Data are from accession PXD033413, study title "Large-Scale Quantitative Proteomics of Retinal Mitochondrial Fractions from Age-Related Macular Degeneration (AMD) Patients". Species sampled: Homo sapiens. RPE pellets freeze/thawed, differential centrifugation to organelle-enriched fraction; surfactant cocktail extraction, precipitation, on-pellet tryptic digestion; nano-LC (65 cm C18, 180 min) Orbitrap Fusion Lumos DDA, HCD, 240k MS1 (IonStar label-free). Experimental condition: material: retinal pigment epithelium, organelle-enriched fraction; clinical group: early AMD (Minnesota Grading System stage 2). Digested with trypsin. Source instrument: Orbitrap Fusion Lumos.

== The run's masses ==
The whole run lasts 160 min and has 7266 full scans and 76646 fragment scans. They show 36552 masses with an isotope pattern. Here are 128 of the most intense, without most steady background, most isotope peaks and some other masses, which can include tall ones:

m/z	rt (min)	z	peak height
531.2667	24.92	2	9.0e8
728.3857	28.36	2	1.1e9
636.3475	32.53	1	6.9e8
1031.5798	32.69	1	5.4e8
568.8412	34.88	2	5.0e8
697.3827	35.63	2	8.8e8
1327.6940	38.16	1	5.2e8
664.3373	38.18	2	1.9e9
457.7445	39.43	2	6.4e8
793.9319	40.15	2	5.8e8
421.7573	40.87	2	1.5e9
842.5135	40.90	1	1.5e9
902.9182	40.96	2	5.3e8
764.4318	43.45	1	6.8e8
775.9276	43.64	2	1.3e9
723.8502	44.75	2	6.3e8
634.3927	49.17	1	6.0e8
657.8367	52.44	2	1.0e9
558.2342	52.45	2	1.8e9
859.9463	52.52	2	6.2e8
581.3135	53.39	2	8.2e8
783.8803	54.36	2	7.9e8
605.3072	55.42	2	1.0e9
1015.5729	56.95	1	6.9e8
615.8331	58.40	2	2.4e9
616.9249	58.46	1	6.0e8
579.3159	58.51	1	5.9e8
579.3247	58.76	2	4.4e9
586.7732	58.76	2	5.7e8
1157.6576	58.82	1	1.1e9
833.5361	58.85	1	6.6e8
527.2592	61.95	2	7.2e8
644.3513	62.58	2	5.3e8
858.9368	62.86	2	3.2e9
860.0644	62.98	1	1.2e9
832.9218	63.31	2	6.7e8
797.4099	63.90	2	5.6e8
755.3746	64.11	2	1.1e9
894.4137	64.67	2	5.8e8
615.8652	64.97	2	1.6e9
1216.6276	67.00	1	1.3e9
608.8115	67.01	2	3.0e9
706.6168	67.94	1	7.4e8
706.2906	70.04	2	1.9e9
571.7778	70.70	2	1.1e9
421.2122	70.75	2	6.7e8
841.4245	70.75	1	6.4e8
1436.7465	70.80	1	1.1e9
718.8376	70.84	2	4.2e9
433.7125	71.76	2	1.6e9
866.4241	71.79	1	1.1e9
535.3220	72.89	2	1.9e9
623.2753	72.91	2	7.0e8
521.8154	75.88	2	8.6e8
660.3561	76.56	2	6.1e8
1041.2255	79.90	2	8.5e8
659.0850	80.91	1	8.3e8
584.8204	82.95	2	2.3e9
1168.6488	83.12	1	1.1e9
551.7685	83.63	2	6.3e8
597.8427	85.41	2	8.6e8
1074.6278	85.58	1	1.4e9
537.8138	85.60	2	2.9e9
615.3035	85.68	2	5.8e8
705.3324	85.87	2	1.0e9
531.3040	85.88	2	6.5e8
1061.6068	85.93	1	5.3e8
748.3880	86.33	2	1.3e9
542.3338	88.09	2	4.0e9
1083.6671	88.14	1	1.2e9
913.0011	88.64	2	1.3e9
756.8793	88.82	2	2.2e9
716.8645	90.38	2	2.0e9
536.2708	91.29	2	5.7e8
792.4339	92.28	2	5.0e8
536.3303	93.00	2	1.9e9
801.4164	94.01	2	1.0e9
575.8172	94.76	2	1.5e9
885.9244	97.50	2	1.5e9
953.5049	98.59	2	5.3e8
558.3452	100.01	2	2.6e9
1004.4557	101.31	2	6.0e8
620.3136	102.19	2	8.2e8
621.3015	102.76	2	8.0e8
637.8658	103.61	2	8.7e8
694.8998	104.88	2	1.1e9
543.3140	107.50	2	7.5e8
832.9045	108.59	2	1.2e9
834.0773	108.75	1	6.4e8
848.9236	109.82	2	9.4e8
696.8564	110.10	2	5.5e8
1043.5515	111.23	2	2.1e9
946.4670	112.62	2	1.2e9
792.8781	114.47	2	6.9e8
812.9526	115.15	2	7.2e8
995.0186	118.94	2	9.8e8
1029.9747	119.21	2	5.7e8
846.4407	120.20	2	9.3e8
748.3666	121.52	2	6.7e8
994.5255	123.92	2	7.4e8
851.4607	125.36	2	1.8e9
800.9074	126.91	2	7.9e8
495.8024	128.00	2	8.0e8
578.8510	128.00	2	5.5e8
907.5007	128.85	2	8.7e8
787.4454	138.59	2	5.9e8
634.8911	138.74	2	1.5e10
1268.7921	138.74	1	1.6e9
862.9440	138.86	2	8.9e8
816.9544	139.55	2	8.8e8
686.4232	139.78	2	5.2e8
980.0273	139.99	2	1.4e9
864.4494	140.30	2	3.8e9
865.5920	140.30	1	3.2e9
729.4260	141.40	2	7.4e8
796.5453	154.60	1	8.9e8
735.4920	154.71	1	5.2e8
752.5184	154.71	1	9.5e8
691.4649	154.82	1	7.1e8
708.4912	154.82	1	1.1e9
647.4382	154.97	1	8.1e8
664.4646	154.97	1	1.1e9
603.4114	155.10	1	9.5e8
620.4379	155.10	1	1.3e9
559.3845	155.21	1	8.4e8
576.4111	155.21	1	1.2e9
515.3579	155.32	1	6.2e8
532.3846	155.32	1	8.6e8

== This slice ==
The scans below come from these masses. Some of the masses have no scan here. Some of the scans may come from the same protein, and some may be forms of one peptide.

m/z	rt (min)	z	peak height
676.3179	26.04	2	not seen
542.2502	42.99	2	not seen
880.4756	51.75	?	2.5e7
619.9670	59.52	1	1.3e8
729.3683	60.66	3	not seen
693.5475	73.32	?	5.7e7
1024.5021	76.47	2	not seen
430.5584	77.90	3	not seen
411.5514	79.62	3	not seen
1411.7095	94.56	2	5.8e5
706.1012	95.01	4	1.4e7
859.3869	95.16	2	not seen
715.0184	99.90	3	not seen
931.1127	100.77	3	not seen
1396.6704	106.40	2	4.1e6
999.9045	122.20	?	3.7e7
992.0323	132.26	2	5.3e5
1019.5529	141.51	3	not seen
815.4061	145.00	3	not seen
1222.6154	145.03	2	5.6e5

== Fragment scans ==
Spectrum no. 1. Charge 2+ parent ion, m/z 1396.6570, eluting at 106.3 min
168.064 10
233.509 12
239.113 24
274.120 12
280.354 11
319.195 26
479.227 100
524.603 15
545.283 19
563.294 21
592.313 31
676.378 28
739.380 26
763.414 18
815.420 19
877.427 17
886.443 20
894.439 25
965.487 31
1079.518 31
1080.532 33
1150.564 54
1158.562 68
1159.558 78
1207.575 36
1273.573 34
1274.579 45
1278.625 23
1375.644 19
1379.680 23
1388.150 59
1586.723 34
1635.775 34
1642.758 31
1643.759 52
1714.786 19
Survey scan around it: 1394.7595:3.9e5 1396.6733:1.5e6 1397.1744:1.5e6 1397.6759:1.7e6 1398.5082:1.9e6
Assignments: y3 at 319.20, y4 at 479.23, y5 at 592.31, y6 at 739.38, y7 at 886.44, y10 at 1158.56, y11 at 1273.57, y15 at 1642.76, b2 at 239.11, b6 at 563.29, b7 at 676.38, b8 at 763.41, b9 at 894.44, b10 at 965.49, b11 at 1079.52, b12 at 1150.56, b13 at 1207.58, b6-18 at 545.28, precursor-17^2 at 1388.15, internal IC[+57.0215] at 274.12, y10+i at 1159.56, y11+i at 1274.58, y15+i at 1643.76
Peptide: HTGPGILSMANAGPNTN[+0.9840]GSQFFIC[+57.0215]TAK
Probability correct: 98%

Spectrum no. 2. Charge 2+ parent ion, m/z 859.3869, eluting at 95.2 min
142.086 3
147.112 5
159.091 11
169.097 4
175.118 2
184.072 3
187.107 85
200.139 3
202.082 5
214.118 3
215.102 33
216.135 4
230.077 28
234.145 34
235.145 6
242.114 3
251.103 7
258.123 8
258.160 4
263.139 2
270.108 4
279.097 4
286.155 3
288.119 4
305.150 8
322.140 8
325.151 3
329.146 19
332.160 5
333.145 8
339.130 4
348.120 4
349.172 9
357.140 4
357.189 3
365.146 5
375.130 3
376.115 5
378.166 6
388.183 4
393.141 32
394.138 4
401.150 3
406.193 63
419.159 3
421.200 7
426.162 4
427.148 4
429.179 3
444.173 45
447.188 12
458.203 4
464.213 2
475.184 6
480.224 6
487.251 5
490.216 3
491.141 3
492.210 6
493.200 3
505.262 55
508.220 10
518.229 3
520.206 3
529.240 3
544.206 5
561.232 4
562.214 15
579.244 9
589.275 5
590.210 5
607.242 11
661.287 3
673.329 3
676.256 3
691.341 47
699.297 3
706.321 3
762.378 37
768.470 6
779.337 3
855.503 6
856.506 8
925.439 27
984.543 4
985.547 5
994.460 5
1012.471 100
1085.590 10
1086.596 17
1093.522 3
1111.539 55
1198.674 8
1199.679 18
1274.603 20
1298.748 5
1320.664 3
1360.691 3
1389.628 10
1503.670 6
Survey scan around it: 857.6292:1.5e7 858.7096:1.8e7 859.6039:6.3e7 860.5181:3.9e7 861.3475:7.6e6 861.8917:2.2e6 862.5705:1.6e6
Assignments: y1 at 147.11, y2 at 234.15, y3 at 349.17, y4 at 406.19, y5 at 505.26, y6 at 691.34, y7 at 762.38, y8 at 925.44, y9 at 1012.47, y10 at 1111.54, y11 at 1274.60, y12 at 1389.63, y13 at 1503.67, b2 at 215.10, b3 at 329.15, b4 at 444.17, b5 at 607.24, y2-18 at 216.14, y4-18 at 388.18, y5-18 at 487.25, y6-18 at 673.33, y9-18 at 994.46, y10-18 at 1093.52, b4-18 at 426.16, b4-17 at 427.15, b5-17 at 590.21, a2 at 187.11, a5 at 579.24, internal ND-28 at 202.08, internal VN at 214.12, internal ND at 230.08, internal YV-28 at 235.15, internal SY at 251.10, internal AW at 258.12, internal WV-28 at 258.16, internal YV at 263.14, internal DY at 279.10, internal WV at 286.16, internal SYA at 322.14, internal AWV at 357.19, internal DYV at 378.17, internal NDY at 393.14, internal WVGD at 458.20, internal VNDY at 492.21, internal SYAW at 508.22, W immonium at 159.09
Peptide: DVNDYVSYAWVGDSK
Probability correct: 99%

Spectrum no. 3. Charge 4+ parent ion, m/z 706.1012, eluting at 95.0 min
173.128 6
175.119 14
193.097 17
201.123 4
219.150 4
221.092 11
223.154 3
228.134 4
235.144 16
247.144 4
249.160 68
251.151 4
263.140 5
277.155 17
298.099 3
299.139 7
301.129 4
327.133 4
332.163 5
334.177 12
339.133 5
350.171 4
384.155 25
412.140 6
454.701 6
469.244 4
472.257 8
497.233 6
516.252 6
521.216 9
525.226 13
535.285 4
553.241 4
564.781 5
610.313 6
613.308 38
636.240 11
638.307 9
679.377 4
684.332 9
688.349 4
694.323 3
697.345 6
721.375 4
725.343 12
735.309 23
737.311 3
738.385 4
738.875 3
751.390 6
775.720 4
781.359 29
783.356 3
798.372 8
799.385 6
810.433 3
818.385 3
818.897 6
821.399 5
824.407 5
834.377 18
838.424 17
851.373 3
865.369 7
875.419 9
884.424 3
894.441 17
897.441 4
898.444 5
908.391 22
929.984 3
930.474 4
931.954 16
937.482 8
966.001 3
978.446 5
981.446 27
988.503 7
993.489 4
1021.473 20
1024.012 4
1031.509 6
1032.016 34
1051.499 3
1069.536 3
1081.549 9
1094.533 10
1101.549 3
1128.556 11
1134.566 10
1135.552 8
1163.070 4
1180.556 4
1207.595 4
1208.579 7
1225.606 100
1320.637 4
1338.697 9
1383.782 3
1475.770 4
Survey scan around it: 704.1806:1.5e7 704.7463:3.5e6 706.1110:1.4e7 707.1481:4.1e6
Assignments: y1 at 175.12, y5 at 694.32, y6 at 781.36, y7 at 894.44, y8 at 1031.51, y8^2 at 516.25, y9 at 1128.56, y9^2 at 564.78, y10 at 1225.61, y10^2 at 613.31, y11 at 1338.70, y12 at 1475.77, y12^2 at 738.39, y13^2 at 818.39, y14^2 at 875.42, y15^2 at 931.95, y16^2 at 988.50, y17^2 at 1032.02, y17^3 at 688.35, y18^2 at 1081.55, y18^3 at 721.38, y19^2 at 1163.07, y19^3 at 775.72, b2 at 277.16, b3 at 334.18, b4 at 497.23, y10-18 at 1207.60, y10-17 at 1208.58, b14-18^2 at 838.42, a2 at 249.16, a4 at 469.24, internal SI-28 at 173.13, internal YG-28 at 193.10, internal SI at 201.12, internal YG at 221.09, internal HL-28 at 223.15, internal IN at 228.13, internal YV-28 at 235.14, internal HL at 251.15, internal YV at 263.14, internal C[+57.0215]H at 298.10, internal YY-28 at 299.14, internal YY at 327.13, internal YVS-18 at 332.16, internal YVS at 350.17, internal YGY at 384.16, internal NC[+57.0215]H at 412.14, internal INC[+57.0215]H at 525.23
Peptide: LYGYYVSIINC[+57.0215]HLPPHISNNYQR
Probability correct: 99%

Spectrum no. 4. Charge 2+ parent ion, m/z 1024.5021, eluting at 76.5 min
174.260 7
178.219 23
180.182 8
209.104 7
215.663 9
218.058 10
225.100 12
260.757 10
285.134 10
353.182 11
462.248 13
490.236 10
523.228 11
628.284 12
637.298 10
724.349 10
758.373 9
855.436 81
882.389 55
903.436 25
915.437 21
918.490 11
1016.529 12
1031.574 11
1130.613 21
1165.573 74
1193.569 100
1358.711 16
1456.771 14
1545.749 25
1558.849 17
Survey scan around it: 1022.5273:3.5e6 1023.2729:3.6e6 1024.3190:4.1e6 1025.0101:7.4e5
Assignments: y7 at 758.37, y8 at 855.44, b8 at 882.39, b11 at 1193.57, b15 at 1545.75, b17^2 at 915.44, b12-17^2 at 637.30, a11 at 1165.57, internal SH at 225.10, internal HF at 285.13, internal PPAS at 353.18, internal PPASH at 490.24
Peptide: RQPC[+57.0215]AGPDTPIPPASHFSL
Probability correct: 90%

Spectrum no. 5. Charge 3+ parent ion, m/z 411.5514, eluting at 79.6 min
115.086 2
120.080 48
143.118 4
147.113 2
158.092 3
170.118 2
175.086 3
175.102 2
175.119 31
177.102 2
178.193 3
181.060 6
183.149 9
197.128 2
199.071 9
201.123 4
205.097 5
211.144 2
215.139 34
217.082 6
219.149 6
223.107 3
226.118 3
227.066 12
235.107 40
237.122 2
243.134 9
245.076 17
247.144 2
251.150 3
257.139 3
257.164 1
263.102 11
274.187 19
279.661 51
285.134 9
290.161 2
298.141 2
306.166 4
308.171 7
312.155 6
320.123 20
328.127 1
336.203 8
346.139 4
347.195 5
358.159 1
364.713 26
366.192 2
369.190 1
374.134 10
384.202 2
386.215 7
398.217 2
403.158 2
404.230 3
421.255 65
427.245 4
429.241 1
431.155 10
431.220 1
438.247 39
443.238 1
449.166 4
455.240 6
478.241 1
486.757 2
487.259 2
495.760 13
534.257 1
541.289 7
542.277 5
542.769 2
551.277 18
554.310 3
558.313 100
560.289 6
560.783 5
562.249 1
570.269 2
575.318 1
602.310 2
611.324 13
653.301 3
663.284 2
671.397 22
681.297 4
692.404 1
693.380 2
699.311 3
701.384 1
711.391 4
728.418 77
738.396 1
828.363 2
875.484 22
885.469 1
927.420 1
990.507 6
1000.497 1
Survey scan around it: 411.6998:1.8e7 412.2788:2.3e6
Assignments: y1 at 175.12, y2 at 274.19, y3 at 421.26, y4 at 558.31, y4^2 at 279.66, y5 at 671.40, y5^2 at 336.20, y6 at 728.42, y6^2 at 364.71, y7 at 875.48, y7^2 at 438.25, y8 at 990.51, y8^2 at 495.76, b2 at 243.13, b3 at 358.16, b5 at 562.25, y1-17 at 158.09, y3-17 at 404.23, y4-17 at 541.29, y6-17 at 711.39, y8-18^2 at 486.76, y9-18^2 at 551.28, a2 at 215.14, a5 at 534.26, internal FG-28 at 177.10, internal FG at 205.10, internal ED-28 at 217.08, internal FV-28 at 219.15, internal ED-18 at 227.07, internal DF-28 at 235.11, internal ED at 245.08, internal FV at 247.14, internal LH at 251.15, internal HF-28 at 257.14, internal DF at 263.10, internal HF at 285.13, internal GLH at 308.17, internal DFG at 320.12, internal HFV at 384.20, internal LHF at 398.22, internal EDFG at 449.17, internal FGLH at 455.24, F immonium at 120.08, y8-18^2+i at 487.26
Peptide: IEDFGLHFVR
Probability correct: 99%

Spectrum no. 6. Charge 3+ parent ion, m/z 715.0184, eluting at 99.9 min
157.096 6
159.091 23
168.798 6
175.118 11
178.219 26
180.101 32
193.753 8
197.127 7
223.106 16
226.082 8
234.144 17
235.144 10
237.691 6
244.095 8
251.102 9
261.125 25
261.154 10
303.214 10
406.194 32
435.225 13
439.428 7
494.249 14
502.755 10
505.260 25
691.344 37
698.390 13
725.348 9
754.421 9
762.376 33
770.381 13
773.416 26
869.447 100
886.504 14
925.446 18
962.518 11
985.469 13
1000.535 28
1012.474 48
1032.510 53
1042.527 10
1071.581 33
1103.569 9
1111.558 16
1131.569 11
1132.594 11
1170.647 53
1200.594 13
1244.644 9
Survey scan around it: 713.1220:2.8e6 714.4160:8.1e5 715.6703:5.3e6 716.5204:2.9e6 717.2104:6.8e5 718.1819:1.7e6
Relative to scan 2, this peptide measures about 425.27 Da heavier. Shared peaks include that scan's y2, y4, y5, y6, y7, y8, y9 and y10. Shifted by that mass: that scan's b3 to 754.42 (b7 here), b4 to 869.45 (b8 here), b5 to 1032.51 (b9 here).
Assignments: y2 at 234.14, y4 at 406.19, y5 at 505.26, y6 at 691.34, y7 at 762.38, y8 at 925.45, y9 at 1012.47, y10 at 1111.56, b2 at 157.10, b7 at 754.42, b8 at 869.45, b8^2 at 435.23, b9 at 1032.51, b10 at 1131.57, y17-17^2 at 985.47, b11-18 at 1200.59, internal SY-28 at 223.11, internal SY at 251.10, W immonium at 159.09
Peptide: VGLRDVNDYVSYAWVGDSK
Probability correct: 99%

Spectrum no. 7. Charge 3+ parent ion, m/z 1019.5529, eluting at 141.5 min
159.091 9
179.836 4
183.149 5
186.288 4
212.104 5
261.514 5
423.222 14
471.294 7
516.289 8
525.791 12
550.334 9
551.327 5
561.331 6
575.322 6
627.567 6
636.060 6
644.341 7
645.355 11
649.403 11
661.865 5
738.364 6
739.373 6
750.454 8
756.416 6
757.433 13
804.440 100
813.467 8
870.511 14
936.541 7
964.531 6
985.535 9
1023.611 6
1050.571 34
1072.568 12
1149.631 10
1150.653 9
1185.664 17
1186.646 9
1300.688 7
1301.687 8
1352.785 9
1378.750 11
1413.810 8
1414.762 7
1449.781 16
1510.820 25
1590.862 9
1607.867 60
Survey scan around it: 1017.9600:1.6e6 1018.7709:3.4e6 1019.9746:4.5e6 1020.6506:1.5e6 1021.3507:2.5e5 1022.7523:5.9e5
Assignments: y4 at 516.29, y5 at 644.34, y6 at 757.43, y7 at 870.51, y8 at 985.54, y9 at 1072.57, y10 at 1185.66, y11 at 1300.69, y13 at 1510.82, y14 at 1607.87, y14^2 at 804.44, b5 at 550.33, b6 at 649.40, b7 at 750.45, b8 at 936.54, b9 at 1050.57, b9^2 at 525.79, b10 at 1149.63, b10^2 at 575.32, b13 at 1378.75, b14 at 1449.78, y14-17 at 1590.86, b12-18^2 at 645.36, internal PPLD at 423.22, W immonium at 159.09, y11+i at 1301.69
Peptide: LSIHVVTWNVASAAPPLDLSDLLQLNNR
Probability correct: 99%

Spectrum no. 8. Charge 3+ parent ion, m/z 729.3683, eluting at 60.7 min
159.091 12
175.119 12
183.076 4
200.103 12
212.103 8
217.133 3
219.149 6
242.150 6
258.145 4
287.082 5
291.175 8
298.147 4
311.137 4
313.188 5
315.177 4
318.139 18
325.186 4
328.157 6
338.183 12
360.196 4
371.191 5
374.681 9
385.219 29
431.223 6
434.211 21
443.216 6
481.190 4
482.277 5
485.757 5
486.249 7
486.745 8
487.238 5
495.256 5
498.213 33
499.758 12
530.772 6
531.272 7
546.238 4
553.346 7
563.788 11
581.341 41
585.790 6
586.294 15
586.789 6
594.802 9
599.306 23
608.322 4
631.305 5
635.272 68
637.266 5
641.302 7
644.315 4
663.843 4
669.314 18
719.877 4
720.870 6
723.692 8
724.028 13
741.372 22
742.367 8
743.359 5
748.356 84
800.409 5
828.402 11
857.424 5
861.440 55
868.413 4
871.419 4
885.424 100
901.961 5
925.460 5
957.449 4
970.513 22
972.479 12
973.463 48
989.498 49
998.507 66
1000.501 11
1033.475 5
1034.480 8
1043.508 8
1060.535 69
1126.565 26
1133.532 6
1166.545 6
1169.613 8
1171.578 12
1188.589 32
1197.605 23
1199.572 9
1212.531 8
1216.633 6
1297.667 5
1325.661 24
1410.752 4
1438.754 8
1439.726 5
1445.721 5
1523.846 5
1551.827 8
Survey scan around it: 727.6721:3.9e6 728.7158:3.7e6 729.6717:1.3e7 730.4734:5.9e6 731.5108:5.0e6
Assignments: y1 at 175.12, y2 at 338.18, y3 at 498.21, y4 at 635.27, y4^2 at 318.14, y5 at 748.36, y5^2 at 374.68, y6 at 861.44, y6^2 at 431.22, y7 at 989.50, y7^2 at 495.26, y8 at 1060.54, y8^2 at 530.77, y9 at 1188.59, y9^2 at 594.80, y12 at 1445.72, y16^3 at 644.32, b3 at 385.22, b4 at 482.28, b5 at 581.34, b5^2 at 291.18, b6 at 741.37, b6^2 at 371.19, b7 at 828.40, b8 at 885.42, b8^2 at 443.22, b9 at 998.51, b9^2 at 499.76, b10 at 1126.57, b10^2 at 563.79, b11 at 1197.61, b11^2 at 599.31, b12 at 1325.66, b13 at 1438.75, b13^2 at 719.88, b14 at 1551.83, y3-17 at 481.19, y7-17 at 972.48, y8-17 at 1043.51, y9-17 at 1171.58, y16-17^2 at 957.45, b8-18^2 at 434.21, a5 at 553.35, a7 at 800.41, a8 at 857.42, a9 at 970.51, a11 at 1169.61, a12 at 1297.67, a13 at 1410.75, precursor-17^3 at 723.69, internal QA at 200.10, internal LQ at 242.15, internal SGL at 258.15, internal LQA at 313.19, y8^2+i at 531.27, precursor-17^3+i at 724.03
Peptide: RVEPVC[+57.0215]SGLQAQILHC[+57.0215]YR
Probability correct: 99%

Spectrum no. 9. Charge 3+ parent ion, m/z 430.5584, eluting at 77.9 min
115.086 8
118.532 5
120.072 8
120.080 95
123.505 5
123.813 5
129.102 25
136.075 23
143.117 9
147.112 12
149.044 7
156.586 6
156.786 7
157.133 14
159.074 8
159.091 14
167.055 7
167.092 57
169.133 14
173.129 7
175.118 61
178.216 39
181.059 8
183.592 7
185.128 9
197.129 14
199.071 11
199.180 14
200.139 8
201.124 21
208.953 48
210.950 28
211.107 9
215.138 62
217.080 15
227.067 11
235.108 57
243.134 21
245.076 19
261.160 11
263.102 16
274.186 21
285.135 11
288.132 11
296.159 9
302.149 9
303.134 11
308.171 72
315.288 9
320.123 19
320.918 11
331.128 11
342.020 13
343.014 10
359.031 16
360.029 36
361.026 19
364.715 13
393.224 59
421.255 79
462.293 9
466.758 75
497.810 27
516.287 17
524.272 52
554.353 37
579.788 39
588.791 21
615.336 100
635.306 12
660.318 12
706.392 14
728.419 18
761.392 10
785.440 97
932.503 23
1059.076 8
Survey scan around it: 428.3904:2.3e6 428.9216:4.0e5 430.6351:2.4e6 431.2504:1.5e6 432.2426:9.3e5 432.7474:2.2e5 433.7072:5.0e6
Relative to scan 5, this peptide measures about 57.02 Da heavier. The peaks in common include that scan's b2, y1, y2 and y3. Shifted by that mass, divided by the ion's charge: scan 5's y4 to 615.34, y4^2 to 308.17, y5 to 728.42, y5^2 to 364.72, y6 to 785.44.
Assignments: y1 at 175.12, y2 at 274.19, y3 at 421.26, y4 at 615.34, y4^2 at 308.17, y5 at 728.42, y5^2 at 364.72, y6 at 785.44, y6^2 at 393.22, y7 at 932.50, y7^2 at 466.76, y8^2 at 524.27, y9^2 at 588.79, b2 at 243.13, y9-18^2 at 579.79, a2 at 215.14, internal ED-28 at 217.08, internal ED-18 at 227.07, internal DF-28 at 235.11, internal ED at 245.08, internal DF at 263.10, internal DFG at 320.12, F immonium at 120.08
Peptide: IEDFGLH[+57.0215]FVR
Probability correct: 90%

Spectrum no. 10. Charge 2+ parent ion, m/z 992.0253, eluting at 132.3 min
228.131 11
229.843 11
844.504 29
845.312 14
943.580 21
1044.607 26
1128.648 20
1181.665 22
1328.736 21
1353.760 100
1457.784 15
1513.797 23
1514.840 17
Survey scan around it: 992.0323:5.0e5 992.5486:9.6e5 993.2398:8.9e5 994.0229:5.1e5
Assignments: y8 at 943.58, y11 at 1128.65, y13 at 1353.76, y14 at 1513.80
Peptide: LEVQC[+57.0215]PQGGAAVWVLLSR
Probability correct: 60%

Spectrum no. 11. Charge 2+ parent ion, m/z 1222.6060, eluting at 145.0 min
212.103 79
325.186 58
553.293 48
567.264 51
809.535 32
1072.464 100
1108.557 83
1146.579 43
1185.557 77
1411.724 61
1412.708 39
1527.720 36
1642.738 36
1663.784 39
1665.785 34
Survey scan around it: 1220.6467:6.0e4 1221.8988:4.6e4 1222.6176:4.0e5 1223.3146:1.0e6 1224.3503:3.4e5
Assignments: y4 at 567.26, y8 at 1072.46, y9 at 1185.56, y11 at 1411.72, y13 at 1663.78, y18^2 at 1108.56, b5 at 553.29, b10 at 1146.58, internal PN at 212.10, internal IPN at 325.19
Peptide: DIPNILDHDLIIWFGDMNFR
Probability correct: 90%

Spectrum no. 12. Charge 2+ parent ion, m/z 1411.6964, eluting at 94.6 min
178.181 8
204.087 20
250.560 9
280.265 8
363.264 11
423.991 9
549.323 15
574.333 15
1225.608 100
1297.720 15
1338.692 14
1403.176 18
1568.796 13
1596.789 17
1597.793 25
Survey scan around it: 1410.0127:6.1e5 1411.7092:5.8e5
Assignments: y10 at 1225.61, y11 at 1338.69, b13 at 1596.79, a13 at 1568.80, b13+i at 1597.79
Peptide: LYGYYVSIINC[+57.0215]HLPPHISNNYQR at M+1
Probability correct: 60%

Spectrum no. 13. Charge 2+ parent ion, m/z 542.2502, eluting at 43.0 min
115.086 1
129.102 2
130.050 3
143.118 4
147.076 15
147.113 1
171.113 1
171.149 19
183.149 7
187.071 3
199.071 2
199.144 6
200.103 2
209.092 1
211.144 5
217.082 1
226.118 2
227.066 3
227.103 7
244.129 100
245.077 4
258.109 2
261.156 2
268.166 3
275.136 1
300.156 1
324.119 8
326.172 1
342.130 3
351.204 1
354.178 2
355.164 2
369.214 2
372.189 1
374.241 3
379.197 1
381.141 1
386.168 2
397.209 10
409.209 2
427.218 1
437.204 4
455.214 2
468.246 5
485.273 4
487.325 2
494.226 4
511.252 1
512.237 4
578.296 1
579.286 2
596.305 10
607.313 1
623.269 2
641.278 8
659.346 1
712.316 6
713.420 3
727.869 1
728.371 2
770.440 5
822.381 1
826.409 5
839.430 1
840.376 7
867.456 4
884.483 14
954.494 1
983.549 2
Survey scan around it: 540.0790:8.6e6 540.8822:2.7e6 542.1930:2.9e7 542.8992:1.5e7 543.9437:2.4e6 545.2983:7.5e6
Assignments: y1 at 147.08, y2 at 244.13, y3 at 372.19, y8 at 839.43, b2 at 245.08, b3 at 342.13, b4 at 455.21, b5 at 512.24, b6 at 641.28, b7 at 712.32, b8 at 840.38, y1-17 at 130.05, y2-18 at 226.12, y2-17 at 227.10, y3-18 at 354.18, y3-17 at 355.16, b2-18 at 227.07, b3-18 at 324.12, b4-18 at 437.20, b5-18 at 494.23, b6-18 at 623.27, a2 at 217.08, a4 at 427.22, internal LG-28 at 143.12, internal LG at 171.11, internal PL-28 at 183.15, internal GE at 187.07, internal AQ at 200.10, internal PL at 211.14, internal GEA at 258.11, internal PLG at 268.17, internal LGE at 300.16, internal DPL at 326.17, internal GEAQ at 386.17, internal PLGE at 397.21, internal PLGEA at 468.25, internal PLGEAQ at 596.31
Peptide: EDPLGEAQPQ
Probability correct: 99%

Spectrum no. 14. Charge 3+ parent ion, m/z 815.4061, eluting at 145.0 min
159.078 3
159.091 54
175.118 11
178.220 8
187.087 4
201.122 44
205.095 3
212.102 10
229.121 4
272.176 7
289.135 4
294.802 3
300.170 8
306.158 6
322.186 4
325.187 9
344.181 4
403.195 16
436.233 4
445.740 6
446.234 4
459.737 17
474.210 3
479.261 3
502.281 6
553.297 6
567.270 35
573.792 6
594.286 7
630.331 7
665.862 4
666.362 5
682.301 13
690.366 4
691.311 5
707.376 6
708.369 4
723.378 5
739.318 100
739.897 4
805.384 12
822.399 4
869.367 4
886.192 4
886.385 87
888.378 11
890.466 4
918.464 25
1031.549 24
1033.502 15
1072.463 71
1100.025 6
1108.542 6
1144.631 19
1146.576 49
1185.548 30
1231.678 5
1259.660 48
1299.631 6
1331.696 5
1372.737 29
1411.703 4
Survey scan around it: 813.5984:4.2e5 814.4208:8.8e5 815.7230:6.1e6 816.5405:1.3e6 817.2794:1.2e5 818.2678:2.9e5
The same neutral mass as scan 11, at another charge and at about the same time. The peaks in common include that scan's b5, b10, y4, y8, y9, y11 and y18^2.
Assignments: y1 at 175.12, y2 at 322.19, y3 at 436.23, y4 at 567.27, y5 at 682.30, y6 at 739.32, y7 at 886.39, y8 at 1072.46, y9 at 1185.55, y11 at 1411.70, y18^2 at 1108.54, b2 at 229.12, b5 at 553.30, b8 at 918.46, b8^2 at 459.74, b10 at 1146.58, b10^2 at 573.79, b11 at 1259.66, b11^2 at 630.33, b12 at 1372.74, y7-17 at 869.37, y18-17^2 at 1100.03, a2 at 201.12, a8 at 890.47, internal FG at 205.10, internal PN at 212.10, internal IW-28 at 272.18, internal IW at 300.17, internal IPN at 325.19, internal ILDH at 479.26, W immonium at 159.09
Peptide: DIPNILDHDLIIWFGDMNFR
Probability correct: 99%

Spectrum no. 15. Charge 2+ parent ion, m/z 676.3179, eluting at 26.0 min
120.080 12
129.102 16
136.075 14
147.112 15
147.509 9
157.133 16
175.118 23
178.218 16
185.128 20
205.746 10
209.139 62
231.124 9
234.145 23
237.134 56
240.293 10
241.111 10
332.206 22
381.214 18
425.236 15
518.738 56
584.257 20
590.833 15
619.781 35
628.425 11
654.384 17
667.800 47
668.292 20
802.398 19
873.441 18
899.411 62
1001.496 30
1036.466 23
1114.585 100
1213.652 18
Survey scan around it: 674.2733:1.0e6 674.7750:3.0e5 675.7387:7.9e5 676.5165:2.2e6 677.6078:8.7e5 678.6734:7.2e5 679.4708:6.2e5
Assignments: y1 at 147.11, y2 at 234.15, y3 at 381.21, y8 at 899.41, y9 at 1036.47, y9^2 at 518.74, y10^2 at 584.26, y11^2 at 619.78, b2 at 185.13, y1-18 at 129.10, a2 at 157.13, precursor-17^2 at 667.80, F immonium at 120.08
Peptide: IAMHSDSQTFSK
Probability correct: 99%

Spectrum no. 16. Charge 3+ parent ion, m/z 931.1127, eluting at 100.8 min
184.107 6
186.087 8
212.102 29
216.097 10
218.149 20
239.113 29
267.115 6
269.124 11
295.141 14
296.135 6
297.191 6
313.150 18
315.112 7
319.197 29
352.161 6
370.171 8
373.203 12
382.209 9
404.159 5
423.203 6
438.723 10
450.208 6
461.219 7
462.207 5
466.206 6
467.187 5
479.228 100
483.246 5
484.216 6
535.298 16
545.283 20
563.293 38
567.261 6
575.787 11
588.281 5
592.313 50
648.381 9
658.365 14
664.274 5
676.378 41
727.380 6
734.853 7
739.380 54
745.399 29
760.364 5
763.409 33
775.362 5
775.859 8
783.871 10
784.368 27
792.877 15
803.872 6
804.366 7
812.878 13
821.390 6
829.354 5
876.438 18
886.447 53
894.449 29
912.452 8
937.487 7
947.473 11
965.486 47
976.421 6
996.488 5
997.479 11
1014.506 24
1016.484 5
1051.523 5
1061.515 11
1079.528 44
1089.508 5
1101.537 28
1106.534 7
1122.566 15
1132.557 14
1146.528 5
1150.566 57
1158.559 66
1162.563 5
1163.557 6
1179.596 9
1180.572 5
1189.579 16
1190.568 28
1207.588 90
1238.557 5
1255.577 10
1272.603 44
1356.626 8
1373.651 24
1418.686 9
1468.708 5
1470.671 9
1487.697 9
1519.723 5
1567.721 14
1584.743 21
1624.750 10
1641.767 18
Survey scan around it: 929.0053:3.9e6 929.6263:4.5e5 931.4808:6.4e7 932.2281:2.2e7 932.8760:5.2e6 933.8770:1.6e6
Against scan 1, the neutral mass is about 0.98 Da lighter. Recurring here: that scan's b12, b13, y3, y4, y5, y6, y7 and y10. Moved by the same mass: scan 1's y11 to 1272.60, y15 to 1641.77.
Assignments: y2 at 218.15, y3 at 319.20, y4 at 479.23, y5 at 592.31, y6 at 739.38, y7 at 886.45, y8 at 1014.51, y9 at 1101.54, y10 at 1158.56, y11 at 1272.60, y12 at 1373.65, y13 at 1487.70, y14 at 1584.74, y14^2 at 792.88, y15 at 1641.77, y15^2 at 821.39, b2 at 239.11, b3 at 296.14, b5 at 450.21, b6 at 563.29, b7 at 676.38, b8 at 763.41, b8^2 at 382.21, b9 at 894.45, b10 at 965.49, b10^2 at 483.25, b11 at 1079.53, b12 at 1150.57, b12^2 at 575.79, b13 at 1207.59, b15 at 1418.69, b16 at 1519.72, b16^2 at 760.36, y4-18 at 461.22, y8-18 at 996.49, y8-17 at 997.48, y11-17 at 1255.58, y12-17 at 1356.63, y13-17 at 1470.67, y14-17 at 1567.72, y14-18^2 at 783.87, y14-17^2 at 784.37, y15-17 at 1624.75, y15-17^2 at 812.88, y22-18^2 at 1162.56, b6-18 at 545.28, b7-18 at 658.37, b8-18 at 745.40, b8-18^2 at 373.20, b9-18 at 876.44, b9-18^2 at 438.72, b10-18 at 947.47, b11-18 at 1061.52, b12-18 at 1132.56, b13-18 at 1189.58, b13-17 at 1190.57, a6 at 535.30, a7 at 648.38, a10 at 937.49, a12 at 1122.57, a13 at 1179.60, internal PN-28 at 184.11, internal AN at 186.09, internal PN at 212.10, internal NT at 216.10, internal GPN at 269.12, internal PNT-18 at 295.14, internal PNT at 313.15, internal GPNT at 370.17, internal SMAN at 404.16, internal QFF at 423.20, internal PNTNG at 484.22
Peptide: HTGPGILSMANAGPNTNGSQFFIC[+57.0215]TAK
Probability correct: 99%

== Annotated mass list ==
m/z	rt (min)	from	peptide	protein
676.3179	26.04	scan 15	IAMHSDSQTFSK	CAPN7
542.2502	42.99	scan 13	EDPLGEAQPQ	INPP5K
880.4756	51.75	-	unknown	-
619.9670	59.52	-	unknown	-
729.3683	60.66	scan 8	RVEPVC[+57.0215]SGLQAQILHC[+57.0215]YR	CHCHD6
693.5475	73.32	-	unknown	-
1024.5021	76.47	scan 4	RQPC[+57.0215]AGPDTPIPPASHFSL	INPP5K
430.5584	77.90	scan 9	IEDFGLH[+57.0215]FVR	INPP5K
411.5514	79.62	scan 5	IEDFGLHFVR	INPP5K
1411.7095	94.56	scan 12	LYGYYVSIINC[+57.0215]HLPPHISNNYQR at M+1 (uncertain)	INPP5K, if the peptide is right
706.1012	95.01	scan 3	LYGYYVSIINC[+57.0215]HLPPHISNNYQR	INPP5K
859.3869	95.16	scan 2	DVNDYVSYAWVGDSK	INPP5K
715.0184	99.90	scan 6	VGLRDVNDYVSYAWVGDSK	INPP5K
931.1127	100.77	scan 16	HTGPGILSMANAGPNTNGSQFFIC[+57.0215]TAK	PPIA
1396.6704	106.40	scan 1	HTGPGILSMANAGPNTN[+0.9840]GSQFFIC[+57.0215]TAK	PPIA
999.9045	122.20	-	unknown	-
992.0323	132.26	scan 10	LEVQC[+57.0215]PQGGAAVWVLLSR (uncertain)	CAPN7, if the peptide is right
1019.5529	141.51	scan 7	LSIHVVTWNVASAAPPLDLSDLLQLNNR	INPP5K
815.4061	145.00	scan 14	DIPNILDHDLIIWFGDMNFR	INPP5K
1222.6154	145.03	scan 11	DIPNILDHDLIIWFGDMNFR	INPP5K

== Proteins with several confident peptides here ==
- Scans 2, 3, 4, 5, 6, 7, 9, 11, 13 and 14: 8 peptides of Inositol polyphosphate 5-phosphatase K (INPP5K, Q9BT40). These scans cover residues 14-41, 138-160, 177-206, 277-295, 368-386 and 438-447 of its 448 residues. Scan 12 may belong here too.